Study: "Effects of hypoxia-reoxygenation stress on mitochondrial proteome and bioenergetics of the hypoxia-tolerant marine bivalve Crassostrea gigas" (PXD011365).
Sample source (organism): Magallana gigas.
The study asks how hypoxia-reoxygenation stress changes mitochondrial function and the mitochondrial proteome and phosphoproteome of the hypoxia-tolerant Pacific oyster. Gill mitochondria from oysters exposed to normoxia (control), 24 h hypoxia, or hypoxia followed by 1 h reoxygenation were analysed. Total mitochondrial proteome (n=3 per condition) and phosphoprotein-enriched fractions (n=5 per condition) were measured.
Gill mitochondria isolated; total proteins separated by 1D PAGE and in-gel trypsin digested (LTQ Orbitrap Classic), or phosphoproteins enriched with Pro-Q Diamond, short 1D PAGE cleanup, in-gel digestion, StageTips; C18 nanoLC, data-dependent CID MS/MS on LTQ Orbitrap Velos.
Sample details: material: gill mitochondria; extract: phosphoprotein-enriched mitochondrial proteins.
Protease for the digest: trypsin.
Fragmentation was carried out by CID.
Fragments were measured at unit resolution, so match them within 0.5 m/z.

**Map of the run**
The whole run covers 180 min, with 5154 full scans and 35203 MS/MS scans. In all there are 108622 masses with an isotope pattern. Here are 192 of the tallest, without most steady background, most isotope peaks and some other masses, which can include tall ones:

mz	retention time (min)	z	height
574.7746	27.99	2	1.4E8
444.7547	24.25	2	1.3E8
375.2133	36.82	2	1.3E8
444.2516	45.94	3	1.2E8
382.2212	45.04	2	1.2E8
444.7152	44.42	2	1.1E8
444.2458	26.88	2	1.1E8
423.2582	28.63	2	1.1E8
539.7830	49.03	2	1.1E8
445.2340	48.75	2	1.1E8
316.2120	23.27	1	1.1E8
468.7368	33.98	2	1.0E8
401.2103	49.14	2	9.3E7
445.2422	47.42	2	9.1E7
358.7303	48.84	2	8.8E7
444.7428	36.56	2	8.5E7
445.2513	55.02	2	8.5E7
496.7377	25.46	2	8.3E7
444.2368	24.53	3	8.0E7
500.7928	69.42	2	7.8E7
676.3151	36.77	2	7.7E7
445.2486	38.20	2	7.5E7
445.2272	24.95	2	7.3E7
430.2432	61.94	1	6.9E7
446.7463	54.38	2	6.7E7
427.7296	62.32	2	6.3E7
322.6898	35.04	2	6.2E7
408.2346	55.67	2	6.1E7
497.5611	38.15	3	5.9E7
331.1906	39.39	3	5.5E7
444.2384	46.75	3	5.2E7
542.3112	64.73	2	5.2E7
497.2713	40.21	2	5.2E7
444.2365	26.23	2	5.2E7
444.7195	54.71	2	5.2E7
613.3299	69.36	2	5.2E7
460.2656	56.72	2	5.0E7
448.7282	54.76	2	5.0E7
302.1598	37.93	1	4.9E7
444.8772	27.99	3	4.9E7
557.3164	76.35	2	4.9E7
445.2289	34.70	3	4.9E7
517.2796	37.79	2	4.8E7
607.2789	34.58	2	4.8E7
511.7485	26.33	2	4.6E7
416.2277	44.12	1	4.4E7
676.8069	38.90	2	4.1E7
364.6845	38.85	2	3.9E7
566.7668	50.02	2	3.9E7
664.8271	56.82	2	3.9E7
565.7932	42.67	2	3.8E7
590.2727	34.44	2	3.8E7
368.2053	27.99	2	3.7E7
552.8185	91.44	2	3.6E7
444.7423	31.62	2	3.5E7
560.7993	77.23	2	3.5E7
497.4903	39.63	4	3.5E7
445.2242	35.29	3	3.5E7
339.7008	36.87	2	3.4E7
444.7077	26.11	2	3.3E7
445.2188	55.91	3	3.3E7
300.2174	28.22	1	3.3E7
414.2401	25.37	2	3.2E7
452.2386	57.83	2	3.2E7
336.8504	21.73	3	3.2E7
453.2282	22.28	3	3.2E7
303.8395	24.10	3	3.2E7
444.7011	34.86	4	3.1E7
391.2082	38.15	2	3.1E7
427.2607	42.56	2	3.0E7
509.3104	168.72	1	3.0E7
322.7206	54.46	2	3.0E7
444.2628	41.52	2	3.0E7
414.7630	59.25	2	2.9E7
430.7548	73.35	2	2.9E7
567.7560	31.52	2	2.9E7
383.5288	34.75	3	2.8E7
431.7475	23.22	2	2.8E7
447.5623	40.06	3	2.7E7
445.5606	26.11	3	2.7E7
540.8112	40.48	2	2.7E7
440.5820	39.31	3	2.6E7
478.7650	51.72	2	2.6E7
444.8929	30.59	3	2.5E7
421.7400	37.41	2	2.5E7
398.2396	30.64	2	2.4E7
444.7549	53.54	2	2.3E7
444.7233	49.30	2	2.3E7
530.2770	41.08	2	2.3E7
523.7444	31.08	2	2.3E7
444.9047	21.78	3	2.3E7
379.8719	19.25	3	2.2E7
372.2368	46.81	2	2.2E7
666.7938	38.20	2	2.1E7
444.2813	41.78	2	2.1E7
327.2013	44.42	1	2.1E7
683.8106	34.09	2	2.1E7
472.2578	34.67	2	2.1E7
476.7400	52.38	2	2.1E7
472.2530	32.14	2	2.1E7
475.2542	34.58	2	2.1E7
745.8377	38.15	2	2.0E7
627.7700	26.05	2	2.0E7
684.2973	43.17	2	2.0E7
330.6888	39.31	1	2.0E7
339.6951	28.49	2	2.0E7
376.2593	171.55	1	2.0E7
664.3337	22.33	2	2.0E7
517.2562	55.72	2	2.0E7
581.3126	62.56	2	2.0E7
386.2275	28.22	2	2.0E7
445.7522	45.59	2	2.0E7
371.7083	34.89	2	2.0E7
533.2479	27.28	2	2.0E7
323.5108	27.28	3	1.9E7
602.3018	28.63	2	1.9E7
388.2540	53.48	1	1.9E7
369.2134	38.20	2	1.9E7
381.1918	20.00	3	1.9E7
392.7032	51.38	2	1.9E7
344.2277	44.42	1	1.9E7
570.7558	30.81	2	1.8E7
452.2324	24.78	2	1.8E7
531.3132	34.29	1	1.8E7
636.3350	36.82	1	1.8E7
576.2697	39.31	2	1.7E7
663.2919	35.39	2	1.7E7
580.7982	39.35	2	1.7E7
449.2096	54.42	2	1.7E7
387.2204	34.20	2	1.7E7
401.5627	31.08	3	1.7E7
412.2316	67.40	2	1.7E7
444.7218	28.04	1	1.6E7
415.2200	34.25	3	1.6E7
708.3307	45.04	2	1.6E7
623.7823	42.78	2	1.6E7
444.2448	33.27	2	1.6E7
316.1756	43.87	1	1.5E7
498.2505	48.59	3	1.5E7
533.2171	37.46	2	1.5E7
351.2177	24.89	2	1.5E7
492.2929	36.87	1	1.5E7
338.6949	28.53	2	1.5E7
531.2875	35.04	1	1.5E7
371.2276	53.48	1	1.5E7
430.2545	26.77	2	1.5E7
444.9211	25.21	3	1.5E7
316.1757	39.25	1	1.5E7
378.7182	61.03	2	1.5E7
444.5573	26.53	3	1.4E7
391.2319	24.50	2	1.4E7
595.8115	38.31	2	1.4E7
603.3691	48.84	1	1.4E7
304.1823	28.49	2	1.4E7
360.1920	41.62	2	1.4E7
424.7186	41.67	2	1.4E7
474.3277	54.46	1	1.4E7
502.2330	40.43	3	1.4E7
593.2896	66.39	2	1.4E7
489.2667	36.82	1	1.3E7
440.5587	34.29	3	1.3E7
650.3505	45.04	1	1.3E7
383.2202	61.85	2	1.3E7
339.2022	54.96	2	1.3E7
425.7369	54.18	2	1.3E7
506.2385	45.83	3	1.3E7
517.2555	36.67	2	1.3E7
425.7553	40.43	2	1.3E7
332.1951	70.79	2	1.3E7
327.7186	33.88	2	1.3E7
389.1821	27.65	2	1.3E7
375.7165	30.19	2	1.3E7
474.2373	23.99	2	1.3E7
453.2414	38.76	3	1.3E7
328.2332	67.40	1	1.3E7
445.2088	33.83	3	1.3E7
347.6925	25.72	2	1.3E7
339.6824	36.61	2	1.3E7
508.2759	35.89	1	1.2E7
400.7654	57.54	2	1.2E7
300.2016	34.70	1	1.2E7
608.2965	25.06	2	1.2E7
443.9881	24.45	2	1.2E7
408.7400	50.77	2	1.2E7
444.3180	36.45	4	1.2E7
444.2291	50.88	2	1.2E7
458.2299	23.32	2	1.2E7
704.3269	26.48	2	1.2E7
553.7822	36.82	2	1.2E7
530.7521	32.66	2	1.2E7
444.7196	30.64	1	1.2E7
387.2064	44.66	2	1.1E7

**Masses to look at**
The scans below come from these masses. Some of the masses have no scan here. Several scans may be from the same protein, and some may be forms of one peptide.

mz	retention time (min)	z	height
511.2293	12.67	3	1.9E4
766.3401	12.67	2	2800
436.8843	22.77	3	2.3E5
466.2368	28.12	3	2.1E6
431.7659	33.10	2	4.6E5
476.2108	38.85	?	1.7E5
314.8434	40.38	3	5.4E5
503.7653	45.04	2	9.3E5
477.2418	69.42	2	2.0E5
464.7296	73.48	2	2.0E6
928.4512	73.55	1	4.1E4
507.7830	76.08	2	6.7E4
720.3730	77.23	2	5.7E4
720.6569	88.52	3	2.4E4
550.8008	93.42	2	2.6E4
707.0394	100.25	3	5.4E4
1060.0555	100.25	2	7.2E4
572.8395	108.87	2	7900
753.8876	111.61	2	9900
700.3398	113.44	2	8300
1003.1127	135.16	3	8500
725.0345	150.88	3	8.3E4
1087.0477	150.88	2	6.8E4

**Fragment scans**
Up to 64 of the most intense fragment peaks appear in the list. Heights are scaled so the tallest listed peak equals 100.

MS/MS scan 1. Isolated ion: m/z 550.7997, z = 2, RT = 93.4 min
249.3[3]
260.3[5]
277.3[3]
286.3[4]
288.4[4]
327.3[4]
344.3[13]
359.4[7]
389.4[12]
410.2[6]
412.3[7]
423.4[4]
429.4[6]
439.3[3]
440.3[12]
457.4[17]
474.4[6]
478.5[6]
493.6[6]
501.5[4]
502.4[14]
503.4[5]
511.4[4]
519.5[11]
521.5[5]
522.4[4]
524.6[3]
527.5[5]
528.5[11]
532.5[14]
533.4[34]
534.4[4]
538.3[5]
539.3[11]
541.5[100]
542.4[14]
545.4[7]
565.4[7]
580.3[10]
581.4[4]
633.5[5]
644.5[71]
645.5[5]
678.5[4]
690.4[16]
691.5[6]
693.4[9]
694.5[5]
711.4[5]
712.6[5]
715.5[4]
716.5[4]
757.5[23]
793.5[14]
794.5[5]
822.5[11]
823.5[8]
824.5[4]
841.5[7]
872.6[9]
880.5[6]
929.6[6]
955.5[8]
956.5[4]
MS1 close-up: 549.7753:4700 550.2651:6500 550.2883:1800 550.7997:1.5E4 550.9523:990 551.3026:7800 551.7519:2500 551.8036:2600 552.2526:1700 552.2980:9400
Putative IDs:
#1 NGGDIVADVLK (0.99)
Protein: 2-hydroxyacyl-CoA lyase 2 (CGI_10016018, K1QG61, Magallana gigas)
What each peak is:
260.3: y2
327.3: b4-NH3
344.3: b4
359.4: y3
439.3: b5-H2O
440.3: b5-NH3
457.4: b5 or y4-NH3
474.4: y4
527.5: y5-H2O
538.3: b6-H2O
539.3: b6-NH3
541.5: precursor-H2O^2
545.4: y5
644.5: y6
645.5: y6 13C
757.5: y7
841.5: b9
872.6: y8
929.6: y9

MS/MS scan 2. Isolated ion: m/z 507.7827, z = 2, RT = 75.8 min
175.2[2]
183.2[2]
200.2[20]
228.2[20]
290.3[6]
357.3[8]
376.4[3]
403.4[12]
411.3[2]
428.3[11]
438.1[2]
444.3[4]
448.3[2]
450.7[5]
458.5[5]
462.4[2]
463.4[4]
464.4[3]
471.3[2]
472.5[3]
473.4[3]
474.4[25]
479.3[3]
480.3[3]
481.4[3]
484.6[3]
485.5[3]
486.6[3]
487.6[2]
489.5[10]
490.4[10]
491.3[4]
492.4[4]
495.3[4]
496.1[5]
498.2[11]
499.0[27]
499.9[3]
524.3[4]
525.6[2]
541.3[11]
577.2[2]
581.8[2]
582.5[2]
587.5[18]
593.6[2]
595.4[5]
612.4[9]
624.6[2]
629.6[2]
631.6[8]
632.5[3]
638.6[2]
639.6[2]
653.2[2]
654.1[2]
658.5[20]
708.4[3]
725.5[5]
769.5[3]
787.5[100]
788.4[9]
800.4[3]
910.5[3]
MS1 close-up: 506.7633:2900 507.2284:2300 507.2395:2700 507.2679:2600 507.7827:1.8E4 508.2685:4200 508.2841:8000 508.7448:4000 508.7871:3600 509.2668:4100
Putative IDs:
#1 NIEALALDR (0.99)
Protein: DNA helicase (A0A8W8NM60, Magallana gigas)
What each peak is:
175.2: y1
200.2: a2
228.2: b2
290.3: y2
357.3: b3
403.4: y3
411.3: b4-NH3
428.3: b4
474.4: y4
499.0: precursor-H2O^2
524.3: b5-NH3
541.3: b5
587.5: y5
595.4: b6-NH3
612.4: b6
658.5: y6
708.4: b7-NH3
725.5: b7
769.5: y7-H2O
787.5: y7
788.4: y7 13C

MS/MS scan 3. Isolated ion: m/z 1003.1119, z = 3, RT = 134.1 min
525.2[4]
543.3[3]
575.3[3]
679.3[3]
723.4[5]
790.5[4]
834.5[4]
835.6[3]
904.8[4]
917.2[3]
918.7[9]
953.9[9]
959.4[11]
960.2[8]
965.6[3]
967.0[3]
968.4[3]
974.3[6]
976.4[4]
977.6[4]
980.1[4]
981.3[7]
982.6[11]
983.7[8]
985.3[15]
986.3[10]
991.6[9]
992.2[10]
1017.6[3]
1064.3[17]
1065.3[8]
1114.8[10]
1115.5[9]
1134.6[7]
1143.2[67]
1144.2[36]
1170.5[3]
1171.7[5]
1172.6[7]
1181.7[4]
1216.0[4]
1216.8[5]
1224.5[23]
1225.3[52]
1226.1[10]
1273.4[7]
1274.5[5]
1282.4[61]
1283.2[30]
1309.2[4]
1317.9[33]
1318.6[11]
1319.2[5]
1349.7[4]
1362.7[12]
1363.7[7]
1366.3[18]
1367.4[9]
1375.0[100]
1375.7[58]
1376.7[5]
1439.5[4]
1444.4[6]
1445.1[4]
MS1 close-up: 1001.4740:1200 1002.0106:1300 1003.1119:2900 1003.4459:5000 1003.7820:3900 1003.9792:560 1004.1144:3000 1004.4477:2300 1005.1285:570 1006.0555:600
Putative IDs:
#1 MQNADYGTYQC(+57.02)FATNDYGTSLSKPFK (0.90)
Protein: Ig-like domain-containing protein (A0A8W8NE56, Magallana gigas)
What each peak is:
543.3: b5-NH3
723.4: b6
918.7: y16^2
959.4: y25^3
982.6: y17^2
1064.3: y18^2
1114.8: y19^2
1143.2: y20^2
1172.6: b10
1224.5: y21^2 or y11-H2O
1282.4: y22^2
1317.9: y23^2
1375.0: y24^2

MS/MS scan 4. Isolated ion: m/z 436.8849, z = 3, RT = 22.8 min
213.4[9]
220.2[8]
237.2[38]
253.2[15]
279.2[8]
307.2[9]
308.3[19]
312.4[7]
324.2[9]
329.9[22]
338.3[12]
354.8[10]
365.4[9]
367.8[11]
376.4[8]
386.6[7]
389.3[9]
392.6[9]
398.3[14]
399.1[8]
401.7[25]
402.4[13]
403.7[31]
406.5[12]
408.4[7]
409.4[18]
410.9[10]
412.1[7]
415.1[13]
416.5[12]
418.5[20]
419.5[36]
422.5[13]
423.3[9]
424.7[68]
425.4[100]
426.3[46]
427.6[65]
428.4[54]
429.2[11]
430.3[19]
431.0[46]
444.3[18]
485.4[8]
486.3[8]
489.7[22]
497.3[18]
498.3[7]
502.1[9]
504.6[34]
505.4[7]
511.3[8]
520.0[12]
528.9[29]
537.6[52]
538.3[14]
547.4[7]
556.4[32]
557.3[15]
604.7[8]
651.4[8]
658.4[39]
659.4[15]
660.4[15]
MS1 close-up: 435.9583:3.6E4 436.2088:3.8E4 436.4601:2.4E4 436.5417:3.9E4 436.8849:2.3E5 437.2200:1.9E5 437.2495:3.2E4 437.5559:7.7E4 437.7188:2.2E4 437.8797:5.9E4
Putative IDs:
#1 DHSTPITIHC(+57.02)K (0.95)
Protein: Ig-like domain-containing protein (A0A8W8N426, Magallana gigas)
What each peak is:
253.2: b2
307.2: y2
329.9: y5^2
431.0: precursor-H2O^3
444.3: y3
485.4: y8^2
502.1: b9^2
528.9: y9^2
651.4: b6
658.4: y5
659.4: y5 13C

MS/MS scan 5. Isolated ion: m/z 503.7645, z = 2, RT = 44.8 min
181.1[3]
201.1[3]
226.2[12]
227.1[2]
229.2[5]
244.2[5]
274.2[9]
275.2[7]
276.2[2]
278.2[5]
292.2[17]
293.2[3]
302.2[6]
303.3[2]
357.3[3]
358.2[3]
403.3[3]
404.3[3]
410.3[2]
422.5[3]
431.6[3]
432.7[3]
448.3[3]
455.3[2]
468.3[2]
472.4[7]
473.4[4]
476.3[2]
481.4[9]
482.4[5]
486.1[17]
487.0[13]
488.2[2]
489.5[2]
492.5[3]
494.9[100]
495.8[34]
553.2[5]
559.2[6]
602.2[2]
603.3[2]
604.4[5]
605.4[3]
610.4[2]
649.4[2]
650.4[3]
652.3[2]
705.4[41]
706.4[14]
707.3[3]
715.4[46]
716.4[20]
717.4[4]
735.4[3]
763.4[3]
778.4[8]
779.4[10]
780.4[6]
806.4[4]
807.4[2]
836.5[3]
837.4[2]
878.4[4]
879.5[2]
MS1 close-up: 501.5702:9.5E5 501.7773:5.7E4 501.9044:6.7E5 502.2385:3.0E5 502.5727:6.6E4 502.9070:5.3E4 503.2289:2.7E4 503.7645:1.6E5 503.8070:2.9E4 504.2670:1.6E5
Putative IDs:
#1 YQGVSDIPK (0.99)
Protein: NADH dehydrogenase (A0A8W8KDS5, Magallana gigas)
What each peak is:
226.2: y2-H2O
244.2: y2
274.2: b2-H2O
292.2: b2
357.3: y3
448.3: b4
455.3: y4-NH3
472.4: y4
494.9: precursor-H2O^2
559.2: y5
650.4: b6
715.4: y7
716.4: y7 13C
763.4: b7

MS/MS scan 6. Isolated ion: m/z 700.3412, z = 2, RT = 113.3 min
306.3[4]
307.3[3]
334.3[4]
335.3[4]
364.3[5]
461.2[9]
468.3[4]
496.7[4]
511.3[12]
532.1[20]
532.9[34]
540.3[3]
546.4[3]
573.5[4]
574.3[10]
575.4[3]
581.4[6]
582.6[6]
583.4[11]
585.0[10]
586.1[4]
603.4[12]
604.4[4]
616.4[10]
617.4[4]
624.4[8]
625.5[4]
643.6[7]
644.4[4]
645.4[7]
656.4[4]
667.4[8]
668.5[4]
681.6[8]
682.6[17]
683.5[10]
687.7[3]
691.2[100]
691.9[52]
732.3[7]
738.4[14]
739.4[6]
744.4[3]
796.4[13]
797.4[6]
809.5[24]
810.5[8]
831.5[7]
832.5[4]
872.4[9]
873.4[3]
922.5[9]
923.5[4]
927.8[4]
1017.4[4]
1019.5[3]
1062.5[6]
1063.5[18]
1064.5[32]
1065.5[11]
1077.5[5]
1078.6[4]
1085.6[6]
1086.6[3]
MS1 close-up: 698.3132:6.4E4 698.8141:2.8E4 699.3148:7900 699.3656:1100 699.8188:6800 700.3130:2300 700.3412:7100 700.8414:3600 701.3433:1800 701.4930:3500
Putative IDs:
#1 QGEYLANLFC(+57.02)GK (0.85)
Protein: NADH dehydrogenase (A0A8W8KDS5, Magallana gigas)
What each peak is:
364.3: y3
461.2: b4-NH3
511.3: y4
574.3: b5-NH3
575.4: b5-NH3 13C
624.4: y5
625.5: y5 13C
645.4: b6-NH3
691.2: precursor-H2O^2
738.4: y6
739.4: y6 13C
809.5: y7
810.5: y7 13C
872.4: b8-NH3
873.4: b8-NH3 13C
922.5: y8
923.5: y8 13C
1019.5: b9-NH3
1085.6: y9
1086.6: y9 13C

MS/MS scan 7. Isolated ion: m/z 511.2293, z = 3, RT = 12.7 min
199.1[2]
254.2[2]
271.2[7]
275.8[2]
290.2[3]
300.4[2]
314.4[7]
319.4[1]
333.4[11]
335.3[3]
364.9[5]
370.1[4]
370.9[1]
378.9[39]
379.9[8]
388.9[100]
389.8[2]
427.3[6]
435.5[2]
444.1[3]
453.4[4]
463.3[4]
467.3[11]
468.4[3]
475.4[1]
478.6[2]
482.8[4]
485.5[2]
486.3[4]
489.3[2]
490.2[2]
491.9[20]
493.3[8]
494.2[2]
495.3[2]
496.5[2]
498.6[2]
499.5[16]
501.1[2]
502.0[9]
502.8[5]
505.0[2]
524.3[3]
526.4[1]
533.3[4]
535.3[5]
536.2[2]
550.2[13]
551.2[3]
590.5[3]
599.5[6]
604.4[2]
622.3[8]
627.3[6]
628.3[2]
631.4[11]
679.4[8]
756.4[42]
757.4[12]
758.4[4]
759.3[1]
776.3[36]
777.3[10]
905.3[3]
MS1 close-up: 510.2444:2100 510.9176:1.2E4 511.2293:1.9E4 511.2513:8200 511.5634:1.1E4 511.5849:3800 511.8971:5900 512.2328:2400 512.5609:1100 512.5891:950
Putative IDs:
#1 NRPVC(+57.02)EPESQC(+57.02)R (0.99)
Protein: Ig-like domain-containing protein (A0A8W8N426, Magallana gigas)
What each peak is:
271.2: b2
335.3: y2
378.9: b6^2
388.9: y6^2
427.3: b7^2
453.4: y7^2
463.3: y3
467.3: b4
468.4: b4 13C
491.9: b8^2
535.3: b9^2
550.2: y4
551.2: y4 13C
627.3: b5
628.3: b5 13C
631.4: y10^2
756.4: b6
757.4: b6 13C
776.3: y6
777.3: y6 13C
905.3: y7

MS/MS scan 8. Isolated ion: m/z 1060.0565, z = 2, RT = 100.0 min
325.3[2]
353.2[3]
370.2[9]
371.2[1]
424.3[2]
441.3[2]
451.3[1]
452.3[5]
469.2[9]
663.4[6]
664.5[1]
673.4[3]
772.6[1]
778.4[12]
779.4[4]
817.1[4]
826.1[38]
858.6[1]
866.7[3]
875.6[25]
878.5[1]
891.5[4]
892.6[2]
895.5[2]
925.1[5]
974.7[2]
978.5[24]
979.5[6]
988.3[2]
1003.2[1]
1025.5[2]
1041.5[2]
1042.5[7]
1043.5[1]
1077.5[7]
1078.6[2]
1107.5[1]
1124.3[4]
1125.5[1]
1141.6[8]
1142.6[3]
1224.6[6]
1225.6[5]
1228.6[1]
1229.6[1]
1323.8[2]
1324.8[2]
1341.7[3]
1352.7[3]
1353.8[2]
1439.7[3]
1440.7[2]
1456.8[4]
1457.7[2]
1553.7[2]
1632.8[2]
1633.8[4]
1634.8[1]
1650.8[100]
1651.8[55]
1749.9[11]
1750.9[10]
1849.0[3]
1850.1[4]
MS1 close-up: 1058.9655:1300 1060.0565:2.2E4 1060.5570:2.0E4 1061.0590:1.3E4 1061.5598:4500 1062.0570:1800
Putative IDs:
#1 NGVVVPNSQFVSIDGSTGTLK (0.99)
Protein: Ig-like domain-containing protein (A0A8W8NE56, Magallana gigas)
What each peak is:
353.2: b4-NH3
370.2: b4
371.2: b4 13C
441.3: a5
451.3: b5-H2O
452.3: b5-NH3
469.2: b5
778.4: y8
779.4: y8 13C
817.1: y16-H2O^2
826.1: y16^2
875.6: y17^2
891.5: y9
892.6: y9 13C
895.5: b9
925.1: y18^2
974.7: y19^2
978.5: y10
979.5: y10 13C
1025.5: b10-NH3
1042.5: b10
1043.5: b10 13C
1077.5: y11
1078.6: y11 13C
1141.6: b11
1142.6: b11 13C
1224.6: y12
1225.6: y12 13C
1341.7: b13
1352.7: y13
1353.8: y13 13C
1456.8: b14
1457.7: b14 13C
1553.7: y15
1632.8: y16-H2O
1633.8: y16-NH3
1634.8: y16-NH3 13C
1650.8: y16
1651.8: y16 13C
1749.9: y17
1750.9: y17 13C
1849.0: y18
1850.1: y18 13C

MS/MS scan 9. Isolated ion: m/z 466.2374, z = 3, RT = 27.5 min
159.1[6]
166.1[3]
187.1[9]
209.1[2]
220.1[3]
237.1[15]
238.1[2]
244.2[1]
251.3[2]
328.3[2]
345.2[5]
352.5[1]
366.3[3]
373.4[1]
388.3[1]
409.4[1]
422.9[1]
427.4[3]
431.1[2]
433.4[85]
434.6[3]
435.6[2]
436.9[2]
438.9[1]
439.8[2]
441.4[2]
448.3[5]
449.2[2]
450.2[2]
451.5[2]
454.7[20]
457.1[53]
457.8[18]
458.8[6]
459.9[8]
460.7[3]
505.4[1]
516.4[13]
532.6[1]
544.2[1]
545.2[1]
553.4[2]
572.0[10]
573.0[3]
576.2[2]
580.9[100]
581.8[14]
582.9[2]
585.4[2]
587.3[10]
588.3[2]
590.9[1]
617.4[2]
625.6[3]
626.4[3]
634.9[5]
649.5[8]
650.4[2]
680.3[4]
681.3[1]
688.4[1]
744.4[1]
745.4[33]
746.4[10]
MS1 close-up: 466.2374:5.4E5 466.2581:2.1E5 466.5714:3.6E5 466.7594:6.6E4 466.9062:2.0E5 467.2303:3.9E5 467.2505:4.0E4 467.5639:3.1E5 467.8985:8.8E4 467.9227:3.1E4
Putative IDs: no peptide assigned

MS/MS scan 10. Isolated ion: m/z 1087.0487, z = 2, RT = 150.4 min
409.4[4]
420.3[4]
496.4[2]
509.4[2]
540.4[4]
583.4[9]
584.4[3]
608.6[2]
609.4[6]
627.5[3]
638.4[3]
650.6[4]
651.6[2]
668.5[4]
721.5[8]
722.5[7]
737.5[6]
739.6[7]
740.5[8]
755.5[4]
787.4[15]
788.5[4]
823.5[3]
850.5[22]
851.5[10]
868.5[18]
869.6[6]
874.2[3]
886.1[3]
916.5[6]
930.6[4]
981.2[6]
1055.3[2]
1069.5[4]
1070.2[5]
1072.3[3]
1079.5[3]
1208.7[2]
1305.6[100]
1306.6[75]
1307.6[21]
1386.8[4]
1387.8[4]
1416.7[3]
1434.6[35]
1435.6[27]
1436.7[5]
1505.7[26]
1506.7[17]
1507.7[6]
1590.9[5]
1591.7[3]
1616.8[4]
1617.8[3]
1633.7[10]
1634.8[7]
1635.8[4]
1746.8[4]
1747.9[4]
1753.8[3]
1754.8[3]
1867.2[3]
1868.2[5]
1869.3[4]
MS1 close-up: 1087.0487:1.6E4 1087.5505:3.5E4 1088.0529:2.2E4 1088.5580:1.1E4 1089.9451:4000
Putative IDs:
#1 VLTILQAEPEYEGFYIC(+57.02)K (0.99)
Protein: Ig-like domain-containing protein (A0A8W8NE56, Magallana gigas)
What each peak is:
409.4: b4-H2O
420.3: y3
540.4: b5
583.4: y4
584.4: y4 13C
650.6: b6-H2O
668.5: b6
721.5: b7-H2O
739.6: b7
787.4: y6
788.5: y6 13C
850.5: b8-H2O
868.5: b8
869.6: b8 13C
916.5: y7
930.6: y15^2
981.2: y16^2
1079.5: y8
1305.6: y10
1306.6: y10 13C
1386.8: b12
1387.8: b12 13C
1416.7: y11-H2O
1434.6: y11
1435.6: y11 13C
1505.7: y12
1506.7: y12 13C
1590.9: b14
1616.8: y13-NH3
1617.8: y13-NH3 13C
1633.7: y13
1634.8: y13 13C
1746.8: y14
1747.9: y14 13C
1753.8: b15
1754.8: b15 13C

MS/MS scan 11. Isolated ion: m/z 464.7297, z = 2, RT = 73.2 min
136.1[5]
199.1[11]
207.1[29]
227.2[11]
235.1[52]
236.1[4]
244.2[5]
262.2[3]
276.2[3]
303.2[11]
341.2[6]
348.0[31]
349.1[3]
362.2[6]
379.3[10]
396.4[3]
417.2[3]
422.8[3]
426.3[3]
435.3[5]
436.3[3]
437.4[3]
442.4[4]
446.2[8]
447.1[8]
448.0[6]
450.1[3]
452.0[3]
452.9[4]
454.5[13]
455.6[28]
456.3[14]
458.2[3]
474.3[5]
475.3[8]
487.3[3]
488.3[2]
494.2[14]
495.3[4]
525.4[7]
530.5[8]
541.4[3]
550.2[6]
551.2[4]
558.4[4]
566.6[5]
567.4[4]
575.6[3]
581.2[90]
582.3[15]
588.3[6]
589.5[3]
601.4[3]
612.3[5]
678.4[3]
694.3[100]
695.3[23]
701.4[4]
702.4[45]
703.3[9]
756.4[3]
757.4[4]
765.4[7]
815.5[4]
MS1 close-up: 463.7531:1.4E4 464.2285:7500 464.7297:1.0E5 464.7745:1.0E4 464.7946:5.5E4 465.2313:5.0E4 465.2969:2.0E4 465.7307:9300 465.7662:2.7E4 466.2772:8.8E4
Putative IDs:
#1 YAISDFGR (0.99)
Protein: Ig-like domain-containing protein (A0A8W8NE56, Magallana gigas)
What each peak is:
207.1: a2
235.1: b2
348.0: b3 or y6^2
362.2: y3-NH3
379.3: y3
417.2: b4-H2O
435.3: b4
455.6: precursor-H2O^2
494.2: y4
495.3: y4 13C
550.2: b5
581.2: y5
582.3: y5 13C
694.3: y6
695.3: y6 13C
765.4: y7

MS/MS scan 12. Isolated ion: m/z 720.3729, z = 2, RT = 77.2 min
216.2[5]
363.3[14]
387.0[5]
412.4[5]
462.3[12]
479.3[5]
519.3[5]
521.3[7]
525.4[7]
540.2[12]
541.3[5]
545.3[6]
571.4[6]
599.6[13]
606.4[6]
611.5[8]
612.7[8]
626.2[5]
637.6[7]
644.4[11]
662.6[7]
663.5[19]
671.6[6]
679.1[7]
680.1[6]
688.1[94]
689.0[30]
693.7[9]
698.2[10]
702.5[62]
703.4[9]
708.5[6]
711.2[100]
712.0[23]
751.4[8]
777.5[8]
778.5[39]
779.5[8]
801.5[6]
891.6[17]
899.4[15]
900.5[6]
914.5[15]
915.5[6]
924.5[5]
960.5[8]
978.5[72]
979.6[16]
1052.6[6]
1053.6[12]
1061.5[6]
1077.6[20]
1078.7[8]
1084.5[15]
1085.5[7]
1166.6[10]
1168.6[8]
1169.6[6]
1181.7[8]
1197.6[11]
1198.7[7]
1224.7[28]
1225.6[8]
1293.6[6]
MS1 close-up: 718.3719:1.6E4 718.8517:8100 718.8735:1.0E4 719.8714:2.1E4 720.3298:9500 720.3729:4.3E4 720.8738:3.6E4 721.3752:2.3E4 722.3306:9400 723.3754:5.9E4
Compared with scan 8, the neutral mass is about 679.37 Da lighter. Shared peaks include that scan's y8, y9, y10, y11 and y12. Moved by the same mass: scan 8's b9 to 216.2 (b2 here), b10 to 363.3 (b3 here), b11 to 462.3 (b4 here), b14 to 777.5 (b7 here).
Putative IDs:
#1 SQFVSIDGSTGTLK (0.99)
Protein: Ig-like domain-containing protein (A0A8W8NE56, Magallana gigas)
What each peak is:
216.2: b2
363.3: b3
462.3: b4
519.3: y5
521.3: a5
606.4: y6
644.4: b6-H2O
663.5: y7
711.2: precursor-H2O^2
777.5: b7
778.5: y8
779.5: y8 13C
891.6: y9
960.5: y10-H2O
978.5: y10
979.6: y10 13C
1061.5: b11-H2O
1077.6: y11
1078.7: y11 13C
1224.7: y12
1225.6: y12 13C
1293.6: b13

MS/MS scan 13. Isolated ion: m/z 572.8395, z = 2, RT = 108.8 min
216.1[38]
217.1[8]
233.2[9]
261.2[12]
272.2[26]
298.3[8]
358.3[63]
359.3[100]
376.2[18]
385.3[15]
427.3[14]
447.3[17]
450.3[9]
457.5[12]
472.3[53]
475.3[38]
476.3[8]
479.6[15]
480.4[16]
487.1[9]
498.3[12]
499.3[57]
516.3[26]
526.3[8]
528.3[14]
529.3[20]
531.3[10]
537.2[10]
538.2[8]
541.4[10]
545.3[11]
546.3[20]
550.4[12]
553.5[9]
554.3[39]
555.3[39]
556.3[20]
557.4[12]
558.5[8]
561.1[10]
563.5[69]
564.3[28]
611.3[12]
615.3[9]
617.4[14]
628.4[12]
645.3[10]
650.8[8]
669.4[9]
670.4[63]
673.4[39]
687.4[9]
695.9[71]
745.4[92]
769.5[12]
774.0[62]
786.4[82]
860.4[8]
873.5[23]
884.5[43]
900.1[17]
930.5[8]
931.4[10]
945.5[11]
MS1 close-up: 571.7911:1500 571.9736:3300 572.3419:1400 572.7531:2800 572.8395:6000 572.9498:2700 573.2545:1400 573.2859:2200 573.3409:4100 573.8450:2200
Putative IDs:
#1 LFDVVVISPR (0.99)
Protein: NADH dehydrogenase (A0A8W8KDS5, Magallana gigas)
What each peak is:
233.2: a2
261.2: b2
272.2: y2
359.3: y3
376.2: b3
385.3: y7^2
447.3: a4
472.3: y4
475.3: b4
476.3: b4 13C
516.3: y9^2
563.5: precursor-H2O^2
670.4: y6
673.4: b6
769.5: y7
786.4: b7
873.5: b8
884.5: y8

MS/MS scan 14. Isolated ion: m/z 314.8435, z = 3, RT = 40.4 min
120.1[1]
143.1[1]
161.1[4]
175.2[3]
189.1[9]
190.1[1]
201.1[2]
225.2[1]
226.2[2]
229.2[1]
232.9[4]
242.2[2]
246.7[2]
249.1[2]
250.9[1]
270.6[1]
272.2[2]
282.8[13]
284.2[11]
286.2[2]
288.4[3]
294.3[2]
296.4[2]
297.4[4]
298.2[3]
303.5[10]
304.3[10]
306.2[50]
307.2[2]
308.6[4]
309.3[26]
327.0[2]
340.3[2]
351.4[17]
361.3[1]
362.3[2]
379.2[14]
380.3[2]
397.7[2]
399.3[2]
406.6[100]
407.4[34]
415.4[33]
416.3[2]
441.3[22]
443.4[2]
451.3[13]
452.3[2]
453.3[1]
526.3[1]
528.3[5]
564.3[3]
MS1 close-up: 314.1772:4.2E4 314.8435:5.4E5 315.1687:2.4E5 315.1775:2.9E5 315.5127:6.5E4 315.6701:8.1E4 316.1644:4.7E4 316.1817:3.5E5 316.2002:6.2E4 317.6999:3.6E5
Putative IDs:
#1 LQHLFER (0.99)
Protein: Phosphatidylinositol 4-kinase type 2 (CGI_10009014, K1PPV5, Magallana gigas)
What each peak is:
175.2: y1
242.2: b2
246.7: b4^2
282.8: y4^2
351.4: y5^2
362.3: b3-NH3
379.2: b3
380.3: b3 13C
415.4: y6^2
451.3: y3
452.3: y3 13C
564.3: y4

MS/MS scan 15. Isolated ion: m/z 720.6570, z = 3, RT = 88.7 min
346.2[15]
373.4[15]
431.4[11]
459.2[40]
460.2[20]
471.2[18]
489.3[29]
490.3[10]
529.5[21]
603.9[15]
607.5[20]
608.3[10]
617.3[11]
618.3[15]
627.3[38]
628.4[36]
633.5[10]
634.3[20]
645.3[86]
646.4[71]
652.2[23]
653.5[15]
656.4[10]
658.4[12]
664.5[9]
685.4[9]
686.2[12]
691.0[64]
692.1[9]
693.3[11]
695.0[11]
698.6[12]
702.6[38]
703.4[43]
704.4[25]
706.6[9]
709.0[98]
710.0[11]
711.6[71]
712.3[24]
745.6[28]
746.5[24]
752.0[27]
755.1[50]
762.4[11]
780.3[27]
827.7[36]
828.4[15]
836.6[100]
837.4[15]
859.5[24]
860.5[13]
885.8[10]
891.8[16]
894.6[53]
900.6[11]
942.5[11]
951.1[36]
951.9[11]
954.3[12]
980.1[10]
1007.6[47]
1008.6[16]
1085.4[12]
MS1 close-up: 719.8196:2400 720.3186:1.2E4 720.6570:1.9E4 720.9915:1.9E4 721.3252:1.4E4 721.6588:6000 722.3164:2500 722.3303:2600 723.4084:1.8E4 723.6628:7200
Putative IDs:
#1 GSDTGAYQC(+71.04)MSENSEGVLLK (0.90)
Protein: Ig-like domain-containing protein (A0A8W8NE56, Magallana gigas)
What each peak is:
373.4: y3 or y7^2
471.2: b6-H2O
489.3: b6
490.3: b6 13C
529.5: y5 or y10-H2O^2
603.9: y11^2
634.3: b7-H2O
652.2: b7
658.4: y6
691.0: y12^2
752.0: b14^2
755.1: y13^2
780.3: b8
836.6: y14^2
859.5: y8
860.5: y8 13C
894.6: b17^2
900.6: y16^2
951.1: b18^2 or y17^2
1007.6: b19^2
1085.4: b10

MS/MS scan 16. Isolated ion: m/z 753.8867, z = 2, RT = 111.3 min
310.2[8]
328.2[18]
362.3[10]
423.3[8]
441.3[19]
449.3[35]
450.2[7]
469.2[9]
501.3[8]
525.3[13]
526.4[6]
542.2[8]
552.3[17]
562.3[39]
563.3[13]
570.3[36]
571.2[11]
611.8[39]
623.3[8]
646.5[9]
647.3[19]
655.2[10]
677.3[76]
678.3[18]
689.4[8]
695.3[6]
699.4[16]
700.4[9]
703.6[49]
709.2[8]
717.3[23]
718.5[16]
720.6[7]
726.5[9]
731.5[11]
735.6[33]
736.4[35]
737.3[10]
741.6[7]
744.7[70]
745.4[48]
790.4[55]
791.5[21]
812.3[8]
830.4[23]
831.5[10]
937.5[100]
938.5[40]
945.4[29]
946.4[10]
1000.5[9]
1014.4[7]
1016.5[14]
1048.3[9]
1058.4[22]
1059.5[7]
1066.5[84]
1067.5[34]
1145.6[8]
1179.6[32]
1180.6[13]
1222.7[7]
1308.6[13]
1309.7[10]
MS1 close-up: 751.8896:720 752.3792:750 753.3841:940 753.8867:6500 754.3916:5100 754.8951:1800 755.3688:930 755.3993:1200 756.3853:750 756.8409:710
Putative IDs:
#1 TPELEFIDISNTK (0.99)
Protein: Ig-like domain-containing protein (A0A8W8N426, Magallana gigas)
What each peak is:
310.2: b3-H2O
328.2: b3
423.3: b4-H2O
441.3: b4
449.3: y4
450.2: y4 13C
469.2: y8^2
542.2: a5
552.3: b5-H2O
562.3: y5
563.3: y5 13C
570.3: b5
571.2: b5 13C
677.3: y6
678.3: y6 13C
703.6: y12^2
717.3: b6
744.7: precursor-H2O^2
790.4: y7
791.5: y7 13C
812.3: b7-H2O
830.4: b7
831.5: b7 13C
937.5: y8
938.5: y8 13C
945.4: b8
946.4: b8 13C
1058.4: b9
1059.5: b9 13C
1066.5: y9
1067.5: y9 13C
1145.6: b10
1179.6: y10
1180.6: y10 13C
1308.6: y11
1309.7: y11 13C

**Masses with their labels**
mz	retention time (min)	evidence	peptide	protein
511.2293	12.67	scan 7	NRPVC(+57.02)EPESQC(+57.02)R	Ig-like domain-containing protein (A0A8W8N426)
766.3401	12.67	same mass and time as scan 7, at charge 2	NRPVC(+57.02)EPESQC(+57.02)R	Ig-like domain-containing protein (A0A8W8N426)
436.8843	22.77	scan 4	DHSTPITIHC(+57.02)K	Ig-like domain-containing protein (A0A8W8N426)
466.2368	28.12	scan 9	unlabelled	-
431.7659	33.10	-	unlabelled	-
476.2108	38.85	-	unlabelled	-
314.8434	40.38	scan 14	LQHLFER	Phosphatidylinositol 4-kinase type 2 (K1PPV5)
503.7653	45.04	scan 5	YQGVSDIPK	NADH dehydrogenase (A0A8W8KDS5)
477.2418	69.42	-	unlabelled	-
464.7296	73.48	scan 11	YAISDFGR	Ig-like domain-containing protein (A0A8W8NE56)
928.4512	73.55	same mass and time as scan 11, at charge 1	YAISDFGR	Ig-like domain-containing protein (A0A8W8NE56)
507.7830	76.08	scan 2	NIEALALDR	DNA helicase (A0A8W8NM60)
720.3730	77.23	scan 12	SQFVSIDGSTGTLK	Ig-like domain-containing protein (A0A8W8NE56)
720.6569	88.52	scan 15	GSDTGAYQC(+71.04)MSENSEGVLLK	Ig-like domain-containing protein (A0A8W8NE56)
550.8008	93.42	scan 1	NGGDIVADVLK	2-hydroxyacyl-CoA lyase 2 (K1QG61)
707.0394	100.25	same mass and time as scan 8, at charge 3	NGVVVPNSQFVSIDGSTGTLK	Ig-like domain-containing protein (A0A8W8NE56)
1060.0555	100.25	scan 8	NGVVVPNSQFVSIDGSTGTLK	Ig-like domain-containing protein (A0A8W8NE56)
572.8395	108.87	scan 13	LFDVVVISPR	NADH dehydrogenase (A0A8W8KDS5)
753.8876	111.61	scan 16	TPELEFIDISNTK	Ig-like domain-containing protein (A0A8W8N426)
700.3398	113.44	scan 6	QGEYLANLFC(+57.02)GK	NADH dehydrogenase (A0A8W8KDS5)
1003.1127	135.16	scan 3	MQNADYGTYQC(+57.02)FATNDYGTSLSKPFK	Ig-like domain-containing protein (A0A8W8NE56)
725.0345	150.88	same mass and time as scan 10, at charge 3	VLTILQAEPEYEGFYIC(+57.02)K	Ig-like domain-containing protein (A0A8W8NE56)
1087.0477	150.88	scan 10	VLTILQAEPEYEGFYIC(+57.02)K	Ig-like domain-containing protein (A0A8W8NE56)

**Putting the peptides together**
- Scans 3, 8, 10, 11, 12 and 15: 6 peptides of Ig-like domain-containing protein (A0A8W8NE56, Magallana gigas). These scans cover residues 66-86, 90-115, 279-304 and 394-413 of its 730 residues.
- Scans 4, 7 and 16: 3 peptides of Ig-like domain-containing protein (A0A8W8N426, Magallana gigas). These scans cover residues 42-52, 144-155 and 263-275 of its 677 residues.
- Scans 5, 6 and 13: 3 peptides of NADH dehydrogenase (A0A8W8KDS5, Magallana gigas). These scans cover residues 51-60, 350-361 and 380-388 of its 435 residues.